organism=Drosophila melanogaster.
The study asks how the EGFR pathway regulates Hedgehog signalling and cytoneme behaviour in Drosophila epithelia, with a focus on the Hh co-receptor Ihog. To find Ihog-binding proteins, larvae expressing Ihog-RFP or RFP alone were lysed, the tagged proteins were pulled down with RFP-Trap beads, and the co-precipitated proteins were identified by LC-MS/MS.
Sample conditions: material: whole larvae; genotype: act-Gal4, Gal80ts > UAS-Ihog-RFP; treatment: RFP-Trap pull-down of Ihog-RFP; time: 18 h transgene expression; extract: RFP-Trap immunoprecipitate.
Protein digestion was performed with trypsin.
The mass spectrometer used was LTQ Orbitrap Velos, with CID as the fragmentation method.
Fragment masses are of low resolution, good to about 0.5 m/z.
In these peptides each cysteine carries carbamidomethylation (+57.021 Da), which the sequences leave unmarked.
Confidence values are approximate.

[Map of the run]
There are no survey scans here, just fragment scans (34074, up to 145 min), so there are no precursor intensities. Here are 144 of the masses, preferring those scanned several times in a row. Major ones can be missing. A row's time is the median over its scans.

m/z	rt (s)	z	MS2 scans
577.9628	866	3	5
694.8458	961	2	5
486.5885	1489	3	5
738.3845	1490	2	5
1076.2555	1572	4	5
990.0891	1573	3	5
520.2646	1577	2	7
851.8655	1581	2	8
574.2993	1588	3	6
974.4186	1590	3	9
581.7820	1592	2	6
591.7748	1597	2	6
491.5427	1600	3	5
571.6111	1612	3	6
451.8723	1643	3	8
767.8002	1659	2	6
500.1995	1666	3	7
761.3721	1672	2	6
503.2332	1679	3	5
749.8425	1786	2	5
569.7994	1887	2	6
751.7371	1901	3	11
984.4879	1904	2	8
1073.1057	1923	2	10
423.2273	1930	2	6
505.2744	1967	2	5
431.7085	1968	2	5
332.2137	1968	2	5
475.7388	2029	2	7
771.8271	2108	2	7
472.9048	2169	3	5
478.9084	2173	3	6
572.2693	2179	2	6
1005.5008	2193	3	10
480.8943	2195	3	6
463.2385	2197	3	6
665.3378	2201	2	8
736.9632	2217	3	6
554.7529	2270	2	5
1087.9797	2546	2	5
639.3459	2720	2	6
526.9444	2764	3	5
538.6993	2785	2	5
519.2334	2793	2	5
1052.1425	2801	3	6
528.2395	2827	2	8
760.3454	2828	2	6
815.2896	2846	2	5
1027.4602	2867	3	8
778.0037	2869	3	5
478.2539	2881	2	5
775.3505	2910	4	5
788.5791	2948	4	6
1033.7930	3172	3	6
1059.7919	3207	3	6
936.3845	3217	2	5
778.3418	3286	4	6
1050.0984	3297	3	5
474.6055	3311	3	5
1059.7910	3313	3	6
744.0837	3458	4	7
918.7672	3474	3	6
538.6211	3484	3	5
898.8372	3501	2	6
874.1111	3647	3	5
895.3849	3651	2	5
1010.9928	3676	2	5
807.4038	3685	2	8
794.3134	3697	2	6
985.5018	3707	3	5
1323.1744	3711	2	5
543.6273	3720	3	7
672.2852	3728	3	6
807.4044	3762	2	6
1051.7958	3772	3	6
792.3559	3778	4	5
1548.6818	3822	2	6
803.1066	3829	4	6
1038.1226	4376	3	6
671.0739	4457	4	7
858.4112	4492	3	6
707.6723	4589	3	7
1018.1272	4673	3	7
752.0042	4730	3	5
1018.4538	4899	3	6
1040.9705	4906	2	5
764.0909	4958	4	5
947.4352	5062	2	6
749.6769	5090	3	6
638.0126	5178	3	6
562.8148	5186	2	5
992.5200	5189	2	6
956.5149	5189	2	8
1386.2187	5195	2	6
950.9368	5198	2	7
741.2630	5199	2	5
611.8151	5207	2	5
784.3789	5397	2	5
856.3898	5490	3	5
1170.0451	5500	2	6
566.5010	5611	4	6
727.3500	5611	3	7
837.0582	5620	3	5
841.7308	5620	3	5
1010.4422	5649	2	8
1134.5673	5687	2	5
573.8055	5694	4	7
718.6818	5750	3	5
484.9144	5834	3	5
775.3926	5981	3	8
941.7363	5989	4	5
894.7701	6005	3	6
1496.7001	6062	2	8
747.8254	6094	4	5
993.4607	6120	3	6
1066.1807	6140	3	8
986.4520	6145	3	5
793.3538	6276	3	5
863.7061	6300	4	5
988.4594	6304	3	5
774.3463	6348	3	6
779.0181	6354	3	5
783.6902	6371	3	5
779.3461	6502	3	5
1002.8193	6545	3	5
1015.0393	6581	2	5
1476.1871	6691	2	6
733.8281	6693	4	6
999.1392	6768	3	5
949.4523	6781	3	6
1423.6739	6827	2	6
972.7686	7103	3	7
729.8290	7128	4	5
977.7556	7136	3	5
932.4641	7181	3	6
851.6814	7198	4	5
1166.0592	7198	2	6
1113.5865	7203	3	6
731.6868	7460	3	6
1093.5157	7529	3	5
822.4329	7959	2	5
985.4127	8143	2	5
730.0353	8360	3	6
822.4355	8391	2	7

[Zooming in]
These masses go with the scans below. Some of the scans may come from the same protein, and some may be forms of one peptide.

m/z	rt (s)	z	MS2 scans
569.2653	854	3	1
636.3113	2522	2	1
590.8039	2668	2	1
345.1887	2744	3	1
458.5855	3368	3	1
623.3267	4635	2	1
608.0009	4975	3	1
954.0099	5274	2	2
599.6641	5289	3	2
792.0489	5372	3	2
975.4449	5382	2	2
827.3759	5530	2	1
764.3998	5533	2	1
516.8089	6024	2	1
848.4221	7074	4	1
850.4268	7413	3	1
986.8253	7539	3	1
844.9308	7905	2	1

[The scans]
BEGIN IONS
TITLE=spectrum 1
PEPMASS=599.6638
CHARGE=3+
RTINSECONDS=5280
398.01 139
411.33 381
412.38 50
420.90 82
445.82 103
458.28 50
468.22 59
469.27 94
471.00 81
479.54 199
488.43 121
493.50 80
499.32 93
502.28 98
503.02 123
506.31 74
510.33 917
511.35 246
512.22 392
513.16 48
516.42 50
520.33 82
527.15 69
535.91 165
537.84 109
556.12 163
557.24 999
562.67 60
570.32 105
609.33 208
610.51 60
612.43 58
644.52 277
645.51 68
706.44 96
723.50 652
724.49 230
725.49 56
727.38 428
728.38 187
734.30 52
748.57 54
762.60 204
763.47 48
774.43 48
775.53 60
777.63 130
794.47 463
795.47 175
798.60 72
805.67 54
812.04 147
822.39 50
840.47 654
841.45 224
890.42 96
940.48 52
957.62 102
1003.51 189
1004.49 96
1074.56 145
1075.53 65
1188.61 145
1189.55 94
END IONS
Interpreted peaks: y3 +HVR (411.33) | y4 +V (510.33) | y5 +V (609.33) | y6 +N (723.50) | y7 +A (794.47) | y7^2 (398.01) | y8 +Y (957.62) | y8^2 (479.54) | y9^2 +L (535.91) | b4 (499.32) | b5 +L (612.43) | b6 +D (727.38) | b7 +L (840.47) | b7^2 (420.90) | b8 +Y (1003.51) | b8^2 (502.28) | b9 +A (1074.56) | b9^2 (537.84) | b10 +N (1188.61) | b11^2 +V (644.52) | b13^2 +VH (762.60) | b14^2 +V (812.04) | y6-NH3 (706.44) | y8-NH3 (940.48) | b7-H2O (822.39) | b8-H2O^2 (493.50) | y3+i (412.38) | y4+i (511.35) | y5+i (610.51) | y6+i (724.49) | b6+i (728.38) | y7+i (795.47) | b7+i (841.45) | b8+i (1004.49) | b9+i (1075.53) | b10+i (1189.55)
Candidate sequences:
- LRNDLDLYANVVHVR	0.99
From: Isocitric dehydrogenase subunit beta (Idh3b, Q9VD58)

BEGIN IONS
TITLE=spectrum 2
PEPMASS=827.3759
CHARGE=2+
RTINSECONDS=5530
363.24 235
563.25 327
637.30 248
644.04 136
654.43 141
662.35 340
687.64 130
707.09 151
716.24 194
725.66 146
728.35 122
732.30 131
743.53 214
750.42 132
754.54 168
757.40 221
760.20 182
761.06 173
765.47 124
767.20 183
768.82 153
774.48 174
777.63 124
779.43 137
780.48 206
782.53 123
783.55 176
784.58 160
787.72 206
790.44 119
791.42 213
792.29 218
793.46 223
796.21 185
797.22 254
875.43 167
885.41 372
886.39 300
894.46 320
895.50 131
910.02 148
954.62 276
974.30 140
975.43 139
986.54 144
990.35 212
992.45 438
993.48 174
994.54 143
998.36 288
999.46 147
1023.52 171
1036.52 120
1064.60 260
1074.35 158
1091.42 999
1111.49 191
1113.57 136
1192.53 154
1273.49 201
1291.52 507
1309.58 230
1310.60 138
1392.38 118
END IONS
Interpreted peaks: y6 (780.48) | y7 +N (894.46) | y11 (1309.58) | b7 (760.20) | y7+i (895.50) | y11+i (1310.60)
Candidate sequences:
- MNVSNDVNFEELSR	0.40
From: 26S proteasome regulatory complex subunit p50 (Rpt5, Q9V3V6), if the peptide is right

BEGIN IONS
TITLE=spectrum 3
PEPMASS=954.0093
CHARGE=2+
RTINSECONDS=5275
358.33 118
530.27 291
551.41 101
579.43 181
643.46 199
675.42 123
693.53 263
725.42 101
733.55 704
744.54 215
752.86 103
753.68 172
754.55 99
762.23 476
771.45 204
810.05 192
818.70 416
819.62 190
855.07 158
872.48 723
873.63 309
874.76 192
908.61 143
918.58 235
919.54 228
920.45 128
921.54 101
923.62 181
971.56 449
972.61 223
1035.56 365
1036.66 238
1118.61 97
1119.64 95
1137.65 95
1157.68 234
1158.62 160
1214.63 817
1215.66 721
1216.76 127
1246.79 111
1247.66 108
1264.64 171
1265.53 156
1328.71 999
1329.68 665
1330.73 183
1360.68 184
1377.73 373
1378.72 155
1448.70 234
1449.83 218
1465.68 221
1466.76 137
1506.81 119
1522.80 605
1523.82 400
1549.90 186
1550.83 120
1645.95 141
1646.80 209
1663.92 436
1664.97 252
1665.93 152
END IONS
Interpreted peaks: y3 +NPK (358.33) | y5 +AT (530.27) | y6 +I (643.46) | y7 +Q (771.45) | y8 +T (872.48) | y9 +V (971.56) | y10 +W (1157.68) | y11 +G (1214.63) | y12 +N (1328.71) | y13 +H (1465.68) | y13^2 (733.55) | y14 +G (1522.80) | y14^2 (762.23) | y15^2 +I (818.70) | b10 (1035.56) | b12 +TQ (1264.64) | b13 +I (1377.73) | b15 +AT (1549.90) | b16 +N (1663.92) | b7-H2O (675.42) | b11-H2O (1118.61) | b13-NH3 (1360.68) | b16-H2O (1645.95) | b16-NH3 (1646.80) | a6 (551.41) | b6 or y10^2 (579.43) | b14 or y13-NH3 (1448.70) | y8+i (873.63) | y9+i (972.61) | b10+i (1036.66) | y10+i (1158.62) | y11+i (1215.66) | b12+i (1265.53) | y12+i (1329.68) | b13+i (1378.72) | y13+i (1466.76) | y14+i (1523.82) | b15+i (1550.83) | b16+i (1664.97)
Candidate sequences:
- GTLIGHNGWVTQIATNPK	0.99
From: Small ribosomal subunit protein RACK1 (Rack1, O18640)

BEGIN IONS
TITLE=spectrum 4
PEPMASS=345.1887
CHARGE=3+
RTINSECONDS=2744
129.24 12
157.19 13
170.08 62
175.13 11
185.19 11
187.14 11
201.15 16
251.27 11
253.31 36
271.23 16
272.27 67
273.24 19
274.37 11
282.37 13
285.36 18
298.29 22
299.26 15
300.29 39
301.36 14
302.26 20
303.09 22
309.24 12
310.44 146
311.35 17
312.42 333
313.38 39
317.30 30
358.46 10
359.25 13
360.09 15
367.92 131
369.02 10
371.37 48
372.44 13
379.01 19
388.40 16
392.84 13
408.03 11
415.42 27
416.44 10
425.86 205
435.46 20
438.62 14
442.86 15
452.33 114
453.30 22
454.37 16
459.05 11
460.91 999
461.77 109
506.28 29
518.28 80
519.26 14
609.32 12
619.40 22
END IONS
Interpreted peaks: y4 (506.28) | y5 +L (619.40) | y5^2 (310.44) | y6^2 +D (367.92) | y7^2 +W (460.91) | b3 +IWD (415.42) | b6-H2O^2 (371.37) | a2 (272.27) | b3+i (416.44)
Candidate sequences:
- IWDLACKK	0.99
From: Small ribosomal subunit protein RACK1 (Rack1, O18640)

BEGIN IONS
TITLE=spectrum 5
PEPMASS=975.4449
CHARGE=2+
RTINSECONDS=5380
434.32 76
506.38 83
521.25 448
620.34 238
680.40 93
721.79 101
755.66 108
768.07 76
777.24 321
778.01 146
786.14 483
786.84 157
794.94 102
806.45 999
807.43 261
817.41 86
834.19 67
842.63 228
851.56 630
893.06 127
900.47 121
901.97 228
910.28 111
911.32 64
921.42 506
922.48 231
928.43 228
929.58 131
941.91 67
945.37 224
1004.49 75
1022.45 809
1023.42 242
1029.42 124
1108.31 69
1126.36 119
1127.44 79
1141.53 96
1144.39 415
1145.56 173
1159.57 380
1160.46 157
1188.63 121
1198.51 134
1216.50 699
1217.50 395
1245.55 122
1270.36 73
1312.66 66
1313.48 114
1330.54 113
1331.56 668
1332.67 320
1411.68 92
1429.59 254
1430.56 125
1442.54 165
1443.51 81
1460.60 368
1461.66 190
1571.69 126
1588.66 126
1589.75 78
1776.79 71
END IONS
Interpreted peaks: y3 +CVR (434.32) | y4 +S (521.25) | y5 +V (620.34) | y6 +W (806.45) | y7 +D (921.42) | y8 +T (1022.45) | y9 +H (1159.57) | y10 +G (1216.50) | y11 +D (1331.56) | y12 +E (1460.60) | y13 +Q (1588.66) | y13^2 (794.94) | y14^2 +I (851.56) | y15^2 +T (901.97) | b8 (928.43) | b9 +T (1029.42) | b10 +D (1144.39) | b11 +W (1330.54) | b12 +V (1429.59) | y8-H2O (1004.49) | y9-H2O (1141.53) | y10-H2O (1198.51) | y12-H2O (1442.54) | y12-H2O^2 (721.79) | y13-NH3 (1571.69) | y15-H2O^2 (893.06) | b11-H2O (1312.66) | b11-NH3 (1313.48) | b12-H2O (1411.68) | y6+i (807.43) | y7+i (922.48) | b8+i (929.58) | y8+i (1023.42) | b10+i (1145.56) | y9+i (1160.46) | y10+i (1217.50) | y11+i (1332.67) | b12+i (1430.56) | y12-H2O+i (1443.51) | y12+i (1461.66) | y13+i (1589.75)
Candidate sequences:
- FTIQEDGHTDWVSCVR	0.99
From: Small ribosomal subunit protein RACK1 (Rack1, O18640)

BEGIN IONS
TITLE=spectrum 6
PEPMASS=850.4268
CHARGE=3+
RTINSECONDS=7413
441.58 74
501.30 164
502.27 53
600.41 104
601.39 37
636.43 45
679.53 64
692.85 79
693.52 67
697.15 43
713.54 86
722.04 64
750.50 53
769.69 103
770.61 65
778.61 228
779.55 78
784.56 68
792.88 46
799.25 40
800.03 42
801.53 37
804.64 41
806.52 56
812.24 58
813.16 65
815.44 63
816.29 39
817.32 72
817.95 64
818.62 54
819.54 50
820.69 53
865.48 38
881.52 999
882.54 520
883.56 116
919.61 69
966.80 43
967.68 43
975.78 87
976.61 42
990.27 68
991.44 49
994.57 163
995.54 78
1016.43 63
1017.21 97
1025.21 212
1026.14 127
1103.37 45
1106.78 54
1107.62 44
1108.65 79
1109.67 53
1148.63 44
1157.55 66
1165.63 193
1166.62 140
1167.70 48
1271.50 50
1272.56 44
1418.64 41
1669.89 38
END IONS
Interpreted peaks: y3 +YYR (501.30) | y4 +V (600.41) | y5 +L (713.54) | y6 +A (784.56) | y7 +P (881.52) | y9 +NL (1108.65) | y10 +G (1165.63) | y12^2 +NL (697.15) | b6 (679.53) | b7 +A (750.50) | b8 +D (865.48) | b10 +EY (1157.55) | b11 +N (1271.50) | b11^2 (636.43) | b12^2 +L (692.85) | b18^2 (975.78) | b19^2 +V (1025.21) | b20^2 +Y (1106.78) | y10-NH3 (1148.63) | b14-H2O^2 or y13-H2O^2 (769.69) | y13^2 or b14^2 (778.61) | y8 or b9 (994.57) | y3+i (502.27) | y4+i (601.39) | y7+i (882.54) | y9+i (1109.67) | y10+i (1166.62) | b11+i (1272.56)
Candidate sequences:
- IHDEALADEYNLGNLPALVYYR	0.99
From: Hulk, isoform F (hlk, E1JGY6)

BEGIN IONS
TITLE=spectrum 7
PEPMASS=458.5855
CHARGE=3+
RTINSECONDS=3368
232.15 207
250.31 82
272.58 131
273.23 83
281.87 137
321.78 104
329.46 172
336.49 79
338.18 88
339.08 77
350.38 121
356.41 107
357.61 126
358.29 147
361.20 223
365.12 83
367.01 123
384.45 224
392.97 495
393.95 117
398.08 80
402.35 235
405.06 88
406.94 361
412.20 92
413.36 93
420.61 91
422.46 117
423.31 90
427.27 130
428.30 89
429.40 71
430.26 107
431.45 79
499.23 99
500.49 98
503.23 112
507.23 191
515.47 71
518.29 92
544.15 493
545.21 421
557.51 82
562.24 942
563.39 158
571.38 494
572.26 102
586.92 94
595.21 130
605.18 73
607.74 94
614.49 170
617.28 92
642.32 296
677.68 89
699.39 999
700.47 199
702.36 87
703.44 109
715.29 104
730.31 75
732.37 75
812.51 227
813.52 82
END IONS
Interpreted peaks: y2 +GR (232.15) | y3 +E (361.20) | y5 +NS (562.24) | y6^2 +L (338.18) | y7 +G (732.37) | y8^2 +A (402.35) | y10^2 +LL (515.47) | b5 (571.38) | b6 +A (642.32) | b6^2 (321.78) | b7 +G (699.39) | b7^2 (350.38) | b8 +L (812.51) | b8^2 (406.94) | y4-H2O or a4 (430.26) | y5+i (563.39) | b5+i (572.26) | b7+i (700.47) | b8+i (813.52)
Candidate sequences:
- KSELLAGLNSEGR	0.99
From: Gasp, isoform A (Gasp, Q9VNL0)

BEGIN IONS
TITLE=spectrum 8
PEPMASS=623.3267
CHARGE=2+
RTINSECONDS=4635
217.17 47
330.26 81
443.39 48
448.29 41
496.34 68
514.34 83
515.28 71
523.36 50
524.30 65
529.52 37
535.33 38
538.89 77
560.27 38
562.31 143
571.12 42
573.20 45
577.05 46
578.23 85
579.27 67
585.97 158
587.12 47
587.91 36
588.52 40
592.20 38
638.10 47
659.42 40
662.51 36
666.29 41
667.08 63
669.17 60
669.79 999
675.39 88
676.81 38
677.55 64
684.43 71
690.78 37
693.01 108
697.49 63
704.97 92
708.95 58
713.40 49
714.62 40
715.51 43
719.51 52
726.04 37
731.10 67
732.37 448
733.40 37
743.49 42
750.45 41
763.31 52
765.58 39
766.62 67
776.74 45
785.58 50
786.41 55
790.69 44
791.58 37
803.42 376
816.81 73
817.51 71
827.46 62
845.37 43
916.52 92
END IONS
Relative to scan 7, the neutral mass is about 128.10 Da lighter. Recurring here: that scan's y5 and y7. Shifted by that mass: scan 7's b6 to 514.34 (b5 here), b8 to 684.43 (b7 here).
Interpreted peaks: y4 (448.29) | y5 +N (562.31) | y6 +L (675.39) | y7 +G (732.37) | y8 +A (803.42) | y9 +L (916.52) | b2 +SE (217.17) | b3 +L (330.26) | b5 +LA (514.34) | b7 +GL (684.43) | y8-NH3 (786.41) | b5-H2O (496.34) | y7+i (733.40)
Candidate sequences:
- SELLAGLNSEGR	0.99
From: Gasp, isoform A (Gasp, Q9VNL0)

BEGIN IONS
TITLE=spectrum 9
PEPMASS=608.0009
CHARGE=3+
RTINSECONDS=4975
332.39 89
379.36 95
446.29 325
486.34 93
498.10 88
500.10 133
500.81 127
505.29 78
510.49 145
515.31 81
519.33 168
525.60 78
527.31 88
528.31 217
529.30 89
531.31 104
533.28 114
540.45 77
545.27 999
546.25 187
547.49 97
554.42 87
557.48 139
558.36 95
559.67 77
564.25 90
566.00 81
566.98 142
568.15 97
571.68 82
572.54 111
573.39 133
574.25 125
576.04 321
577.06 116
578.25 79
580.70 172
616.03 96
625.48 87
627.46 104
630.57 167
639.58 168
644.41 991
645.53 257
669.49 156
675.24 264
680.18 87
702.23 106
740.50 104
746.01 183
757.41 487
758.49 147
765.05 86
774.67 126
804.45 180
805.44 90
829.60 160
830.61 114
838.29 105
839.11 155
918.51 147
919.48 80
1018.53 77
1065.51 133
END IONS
Interpreted peaks: y4 (446.29) | y5 +V (545.27) | y6 +V (644.41) | y7 +L (757.41) | y7^2 (379.36) | y10 +GGF (1018.53) | b8 (804.45) | b10 +GG (918.51) | b11 +F (1065.51) | b13^2 +LV (639.58) | b16^2 +VNG (774.67) | y5-H2O (527.31) | y5-NH3 (528.31) | b5-H2O (515.31) | a5 (505.29) | b5 or b11^2 (533.28) | y17^2 or b17^2 (838.29) | y5-NH3+i (529.30) | y5+i (546.25) | y7+i (758.49) | b8+i (805.44) | b10+i (919.48)
Candidate sequences:
- FKGTVAAEGGFLVVNGQK	0.99
From: Glyceraldehyde-3-phosphate dehydrogenase 2 (Gapdh2, P07487) (or a close relative)

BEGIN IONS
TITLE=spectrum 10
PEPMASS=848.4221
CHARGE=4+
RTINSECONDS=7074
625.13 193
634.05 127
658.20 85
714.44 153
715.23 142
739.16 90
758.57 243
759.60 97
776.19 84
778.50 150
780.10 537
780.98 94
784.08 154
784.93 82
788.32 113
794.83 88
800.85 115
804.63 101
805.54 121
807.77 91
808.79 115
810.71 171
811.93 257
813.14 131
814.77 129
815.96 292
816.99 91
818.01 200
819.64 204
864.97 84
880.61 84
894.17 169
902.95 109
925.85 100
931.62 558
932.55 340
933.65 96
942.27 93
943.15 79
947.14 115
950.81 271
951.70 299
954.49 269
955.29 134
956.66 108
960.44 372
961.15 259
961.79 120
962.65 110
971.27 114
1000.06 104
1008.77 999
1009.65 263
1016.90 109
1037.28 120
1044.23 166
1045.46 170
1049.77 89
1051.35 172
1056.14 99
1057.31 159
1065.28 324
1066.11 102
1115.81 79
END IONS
Interpreted peaks: nothing assigned
Candidate sequences: no peptide assigned

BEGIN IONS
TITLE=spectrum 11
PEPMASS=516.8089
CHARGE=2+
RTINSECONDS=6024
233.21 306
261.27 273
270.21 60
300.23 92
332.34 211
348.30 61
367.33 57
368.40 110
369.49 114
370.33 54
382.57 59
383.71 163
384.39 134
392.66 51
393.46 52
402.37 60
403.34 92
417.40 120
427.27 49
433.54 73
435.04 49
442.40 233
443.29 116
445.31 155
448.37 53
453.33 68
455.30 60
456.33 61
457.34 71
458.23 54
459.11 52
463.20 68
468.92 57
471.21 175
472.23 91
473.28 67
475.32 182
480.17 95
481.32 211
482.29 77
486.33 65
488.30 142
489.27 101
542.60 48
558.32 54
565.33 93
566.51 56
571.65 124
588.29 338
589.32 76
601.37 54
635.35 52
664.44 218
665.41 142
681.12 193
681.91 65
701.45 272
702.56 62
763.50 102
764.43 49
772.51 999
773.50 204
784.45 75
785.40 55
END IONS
Interpreted peaks: y4 (475.32) | y5 +L (588.29) | y6 +L (701.45) | y7 +A (772.51) | b3 +FLA (332.34) | b4 +L (445.31) | b5 +L (558.32) | y4-H2O (457.34) | b4-H2O (427.27) | a2 (233.21) | y2 or b2 (261.27) | y5+i (589.32) | y6+i (702.56) | y7+i (773.50)
Candidate sequences:
- FLALLDVNK	0.99
From: Apolipoprotein lipid transfer particle (Apoltp, Q7KTG2)

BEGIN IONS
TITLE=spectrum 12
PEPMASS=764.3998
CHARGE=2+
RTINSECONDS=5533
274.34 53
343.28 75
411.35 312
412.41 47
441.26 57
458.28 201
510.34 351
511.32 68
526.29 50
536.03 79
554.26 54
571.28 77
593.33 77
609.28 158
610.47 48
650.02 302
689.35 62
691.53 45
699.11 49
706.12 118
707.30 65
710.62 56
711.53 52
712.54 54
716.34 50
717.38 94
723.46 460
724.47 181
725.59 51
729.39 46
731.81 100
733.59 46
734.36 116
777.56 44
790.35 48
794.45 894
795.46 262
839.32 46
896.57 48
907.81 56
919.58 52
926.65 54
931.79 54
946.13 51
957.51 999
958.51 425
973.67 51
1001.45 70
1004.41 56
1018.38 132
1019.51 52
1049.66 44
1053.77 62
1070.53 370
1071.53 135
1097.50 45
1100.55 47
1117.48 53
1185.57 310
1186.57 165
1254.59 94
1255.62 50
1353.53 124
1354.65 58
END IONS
Relative to scan 1, this peptide measures about 269.18 Da lighter. Recurring here: that scan's y3, y4, y5, y6, y7 and y8. Shifted by that mass: that scan's b5 to 343.28 (b3 here), b6 to 458.28 (b4 here), b7 to 571.28 (b5 here), b8 to 734.36 (b6 here).
Interpreted peaks: y3 +HVR (411.35) | y4 +V (510.34) | y5 +V (609.28) | y6 +N (723.46) | y7 +A (794.45) | y8 +Y (957.51) | y9 +L (1070.53) | y10 +D (1185.57) | y10^2 (593.33) | y11^2 +L (650.02) | b3 +NDL (343.28) | b4 +D (458.28) | b5 +L (571.28) | b6 +Y (734.36) | b9 +ANV (1018.38) | b10 +V (1117.48) | b11 +H (1254.59) | b12 +V (1353.53) | b4-NH3 (441.26) | b5-NH3 (554.26) | b6-H2O (716.34) | b6-NH3 (717.38) | b9-NH3 (1001.45) | b10-NH3 (1100.55) | y3+i (412.41) | y4+i (511.32) | y5+i (610.47) | y6+i (724.47) | y7+i (795.46) | y8+i (958.51) | b9+i (1019.51) | y9+i (1071.53) | y10+i (1186.57) | b11+i (1255.62) | b12+i (1354.65)
Candidate sequences:
- NDLDLYANVVHVR	0.99
From: Isocitric dehydrogenase subunit beta (Idh3b, Q9VD58)

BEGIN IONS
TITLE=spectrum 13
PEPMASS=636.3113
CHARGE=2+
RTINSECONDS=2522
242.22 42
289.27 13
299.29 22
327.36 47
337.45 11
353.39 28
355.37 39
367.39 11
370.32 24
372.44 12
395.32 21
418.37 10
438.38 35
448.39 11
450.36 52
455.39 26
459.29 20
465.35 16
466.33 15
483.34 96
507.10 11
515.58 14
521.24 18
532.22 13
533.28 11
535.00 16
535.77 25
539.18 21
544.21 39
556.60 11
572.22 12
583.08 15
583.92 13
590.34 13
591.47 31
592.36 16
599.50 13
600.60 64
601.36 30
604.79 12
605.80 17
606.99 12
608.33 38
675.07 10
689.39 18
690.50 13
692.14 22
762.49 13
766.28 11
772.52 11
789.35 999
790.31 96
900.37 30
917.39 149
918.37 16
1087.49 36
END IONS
Interpreted peaks: y7 (789.35) | y7^2 (395.32) | y8 +Q (917.39) | y8^2 (459.29) | y10 +GL (1087.49) | y10^2 (544.21) | b3 +ALG (242.22) | b4 +L (355.37) | b5 +Q (483.34) | y8-NH3 (900.37) | a4 (327.36) | a5 (455.39) | y7+i (790.31) | y8+i (918.37)
Candidate sequences:
- ALGLQPCNEGGR	0.99
From: Ecdysone-induced gene 71Ee (Eig71Ee, Q9VUS8)

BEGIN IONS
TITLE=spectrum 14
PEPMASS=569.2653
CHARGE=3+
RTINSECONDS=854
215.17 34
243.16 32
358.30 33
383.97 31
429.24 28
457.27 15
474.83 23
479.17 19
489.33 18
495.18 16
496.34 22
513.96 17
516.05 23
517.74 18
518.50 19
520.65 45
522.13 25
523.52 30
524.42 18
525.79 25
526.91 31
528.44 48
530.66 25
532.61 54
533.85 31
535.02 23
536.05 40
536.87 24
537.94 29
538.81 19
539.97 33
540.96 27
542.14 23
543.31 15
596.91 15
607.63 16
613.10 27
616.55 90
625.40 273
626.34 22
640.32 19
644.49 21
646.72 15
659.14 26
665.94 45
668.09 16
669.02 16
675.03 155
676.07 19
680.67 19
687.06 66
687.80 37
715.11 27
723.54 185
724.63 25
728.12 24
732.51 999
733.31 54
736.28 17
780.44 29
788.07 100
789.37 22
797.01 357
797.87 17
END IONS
Interpreted peaks: y8^2 (474.83) | y11^2 +GED (625.40) | y12^2 +V (675.03) | y13^2 +D (732.51) | y14^2 +E (797.01) | b2 +IE (243.16) | b3 +D (358.30) | b14^2 (780.44) | y14-H2O^2 (788.07) | a2 (215.17)
Candidate sequences:
- IEDVGEDEDADKKDK	0.99
From: Heat shock protein 83 (Hsp83, P02828)

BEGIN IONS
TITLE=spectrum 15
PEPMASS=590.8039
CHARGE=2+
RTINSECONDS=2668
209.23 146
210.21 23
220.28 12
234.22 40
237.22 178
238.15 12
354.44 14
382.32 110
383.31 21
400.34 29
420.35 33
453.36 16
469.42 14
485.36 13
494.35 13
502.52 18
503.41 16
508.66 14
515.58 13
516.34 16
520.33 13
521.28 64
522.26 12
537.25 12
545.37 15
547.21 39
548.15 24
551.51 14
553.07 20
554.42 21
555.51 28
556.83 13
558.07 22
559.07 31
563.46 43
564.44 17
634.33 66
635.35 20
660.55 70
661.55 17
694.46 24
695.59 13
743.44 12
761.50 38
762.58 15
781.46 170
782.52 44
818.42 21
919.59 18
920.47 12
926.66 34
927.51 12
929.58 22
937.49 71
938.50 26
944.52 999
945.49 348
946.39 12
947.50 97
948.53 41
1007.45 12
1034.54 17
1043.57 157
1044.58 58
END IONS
Interpreted peaks: y2 +SK (234.22) | y4 +GE (420.35) | y5 +T (521.28) | y6 +I (634.33) | y7 +F (781.46) | y8 +Y (944.52) | y9 +V (1043.57) | b2 +HV (237.22) | b3 +Y (400.34) | b4 +F (547.21) | b5 +I (660.55) | b6 +T (761.50) | b7 +G (818.42) | b8 +E (947.50) | y8-H2O (926.66) | b8-H2O (929.58) | a2 (209.23) | b3-H2O or y7-H2O^2 (382.32) | y5+i (522.26) | y6+i (635.35) | b5+i (661.55) | b6+i (762.58) | y7+i (782.52) | y8+i (945.49) | b8+i (948.53) | y9+i (1044.58)
Candidate sequences:
- HVYFITGESK	0.99
From: Heat shock protein 83 (Hsp83, P02828)

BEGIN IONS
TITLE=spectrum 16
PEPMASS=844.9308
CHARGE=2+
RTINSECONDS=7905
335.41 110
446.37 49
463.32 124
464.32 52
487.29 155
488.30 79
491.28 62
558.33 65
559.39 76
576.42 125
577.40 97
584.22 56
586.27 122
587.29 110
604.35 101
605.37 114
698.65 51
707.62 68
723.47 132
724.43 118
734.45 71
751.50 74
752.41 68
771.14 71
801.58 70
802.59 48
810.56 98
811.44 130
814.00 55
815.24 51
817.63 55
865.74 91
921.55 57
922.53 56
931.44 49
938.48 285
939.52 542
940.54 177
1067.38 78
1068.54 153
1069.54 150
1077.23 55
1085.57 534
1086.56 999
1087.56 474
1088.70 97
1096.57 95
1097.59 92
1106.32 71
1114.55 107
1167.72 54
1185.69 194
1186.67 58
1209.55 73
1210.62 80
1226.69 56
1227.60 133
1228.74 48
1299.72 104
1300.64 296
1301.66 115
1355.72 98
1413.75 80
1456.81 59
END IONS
Interpreted peaks: y3 +TSK (335.41) | y4 +Q (463.32) | y5 +L (576.42) | y6 +F (723.47) | y8 +TN (938.48) | y9 +F (1085.57) | y11 +DV (1299.72) | b5 (604.35) | b6 +F (751.50) | b10 (1226.69) | y4-NH3 (446.37) | y5-H2O (558.33) | y5-NH3 (559.39) | y8-NH3 (921.55) | y9-NH3 (1068.54) | y10-NH3 (1167.72) | b4-H2O (487.29) | b5-H2O (586.27) | b9-NH3 (1096.57) | b10-NH3 (1209.55) | y4+i (464.32)
Candidate sequences:
- EFIDVFTNFLQTSK	0.99
From: Apolipoprotein lipid transfer particle (Apoltp, Q7KTG2)

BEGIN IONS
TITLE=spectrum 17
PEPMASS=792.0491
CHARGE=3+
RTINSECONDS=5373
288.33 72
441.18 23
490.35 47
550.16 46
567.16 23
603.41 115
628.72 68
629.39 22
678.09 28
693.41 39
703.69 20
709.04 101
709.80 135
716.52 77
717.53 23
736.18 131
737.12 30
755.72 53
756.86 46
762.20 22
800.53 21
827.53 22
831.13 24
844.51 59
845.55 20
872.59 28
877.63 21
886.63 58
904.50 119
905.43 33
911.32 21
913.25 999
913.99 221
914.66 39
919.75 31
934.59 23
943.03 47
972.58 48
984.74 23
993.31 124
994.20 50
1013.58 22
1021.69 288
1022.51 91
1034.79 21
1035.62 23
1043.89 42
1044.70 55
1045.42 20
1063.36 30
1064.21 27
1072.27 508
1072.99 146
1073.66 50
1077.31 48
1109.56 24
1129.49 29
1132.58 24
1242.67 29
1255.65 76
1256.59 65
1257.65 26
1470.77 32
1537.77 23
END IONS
Interpreted peaks: y2 +IR (288.33) | y4 +SD (490.35) | y5 +I (603.41) | y6 +L (716.52) | y7 +Q (844.51) | y8 +Q (972.58) | y9 +C (1132.58) | y12 +PQL (1470.77) | y12^2 (736.18) | y15^2 +PEK (913.25) | y16^2 +C (993.31) | y17^2 +G (1021.69) | y18^2 +T (1072.27) | b5 (550.16) | b8 +PEK (904.50) | b10 +PQ (1129.49) | b11 +L (1242.67) | b15^2 (886.63) | b16^2 +I (943.03) | y7-NH3 (827.53) | y18-H2O^3 (709.04) | y6+i (717.53) | y7+i (845.55) | b8+i (905.43)
Candidate sequences:
- ACTGCPEKPQLCQQLISDIR	0.99
From: Salivary glue protein Sgs-7 (Sgs7, P02841)

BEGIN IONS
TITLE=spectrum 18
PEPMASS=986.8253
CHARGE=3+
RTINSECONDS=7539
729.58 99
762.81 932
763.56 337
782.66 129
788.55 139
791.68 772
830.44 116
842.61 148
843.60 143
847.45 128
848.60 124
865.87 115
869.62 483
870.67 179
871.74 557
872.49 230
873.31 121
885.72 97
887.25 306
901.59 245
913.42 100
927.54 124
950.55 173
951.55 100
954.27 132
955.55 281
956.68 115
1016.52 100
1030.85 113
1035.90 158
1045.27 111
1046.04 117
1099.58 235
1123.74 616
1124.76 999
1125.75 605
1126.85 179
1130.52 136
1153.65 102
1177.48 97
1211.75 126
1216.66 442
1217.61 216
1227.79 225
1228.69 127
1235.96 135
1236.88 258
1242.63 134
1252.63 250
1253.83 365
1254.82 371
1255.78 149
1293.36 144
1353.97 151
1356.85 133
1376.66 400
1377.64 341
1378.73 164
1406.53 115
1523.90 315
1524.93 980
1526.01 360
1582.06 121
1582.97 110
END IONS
Interpreted peaks: y7 (869.62) | y10 +QET (1227.79) | y11 +E (1356.85) | y13^2 +PQ (791.68) | y14^2 +C (871.74) | b7 (788.55) | b8 +I (901.59) | b11 +SEV (1216.66) | b12 +C (1376.66) | b15^2 +PQE (865.87) | b18^2 +QET (1045.27) | b24^2 (1406.53) | b10-H2O or y9 (1099.58) | y7+i (870.67) | b11+i (1217.61) | y10+i (1228.69) | b12+i (1377.64)
Candidate sequences:
- FAFHDGLISEVCPQEQETPWVLNIK with an M+1 precursor	0.90
From: Apolipoprotein lipid transfer particle (Apoltp, Q7KTG2)

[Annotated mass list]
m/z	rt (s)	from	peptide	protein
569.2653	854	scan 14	IEDVGEDEDADKKDK	Hsp83
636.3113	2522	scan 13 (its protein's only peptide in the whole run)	ALGLQPCNEGGR	Eig71Ee (rests on one peptide)
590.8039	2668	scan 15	HVYFITGESK	Hsp83
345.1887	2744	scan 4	IWDLACKK	Rack1
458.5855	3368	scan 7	KSELLAGLNSEGR	Gasp
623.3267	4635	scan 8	SELLAGLNSEGR	Gasp
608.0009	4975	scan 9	FKGTVAAEGGFLVVNGQK	Gapdh2 (or a close relative)
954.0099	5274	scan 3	GTLIGHNGWVTQIATNPK	Rack1
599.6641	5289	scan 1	LRNDLDLYANVVHVR	Idh3b
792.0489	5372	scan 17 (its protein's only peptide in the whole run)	ACTGCPEKPQLCQQLISDIR	Sgs7 (rests on one peptide)
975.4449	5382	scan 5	FTIQEDGHTDWVSCVR	Rack1
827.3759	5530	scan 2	MNVSNDVNFEELSR (only a guess)	Rpt5, if the peptide is right
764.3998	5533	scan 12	NDLDLYANVVHVR	Idh3b
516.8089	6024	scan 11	FLALLDVNK	Apoltp
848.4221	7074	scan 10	unknown	-
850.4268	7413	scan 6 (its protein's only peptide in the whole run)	IHDEALADEYNLGNLPALVYYR	hlk (rests on one peptide)
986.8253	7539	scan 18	FAFHDGLISEVCPQEQETPWVLNIK with an M+1 precursor	Apoltp
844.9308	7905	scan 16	EFIDVFTNFLQTSK	Apoltp

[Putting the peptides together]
- Scans 1 and 12: 2 peptides of Isocitric dehydrogenase subunit beta (Idh3b, Q9VD58). These scans cover residues 121-135 of its 370 residues.
- Scans 3, 4 and 5: 3 peptides of Small ribosomal subunit protein RACK1 (Rack1, O18640). These scans cover residues 9-26, 141-156 and 259-266 of its 318 residues.
- Scans 7 and 8: 2 peptides of Gasp, isoform A (Gasp, Q9VNL0). These scans cover residues 232-244 of its 258 residues.
- Scans 11, 16 and 18: 3 peptides of Apolipoprotein lipid transfer particle (Apoltp, Q7KTG2). These scans cover residues 157-181, 369-382 and 3169-3177 of its 4333 residues.
- Scans 14 and 15: 2 peptides of Heat shock protein 83 (Hsp83, P02828). These scans cover residues 243-257 and 475-484 of its 717 residues.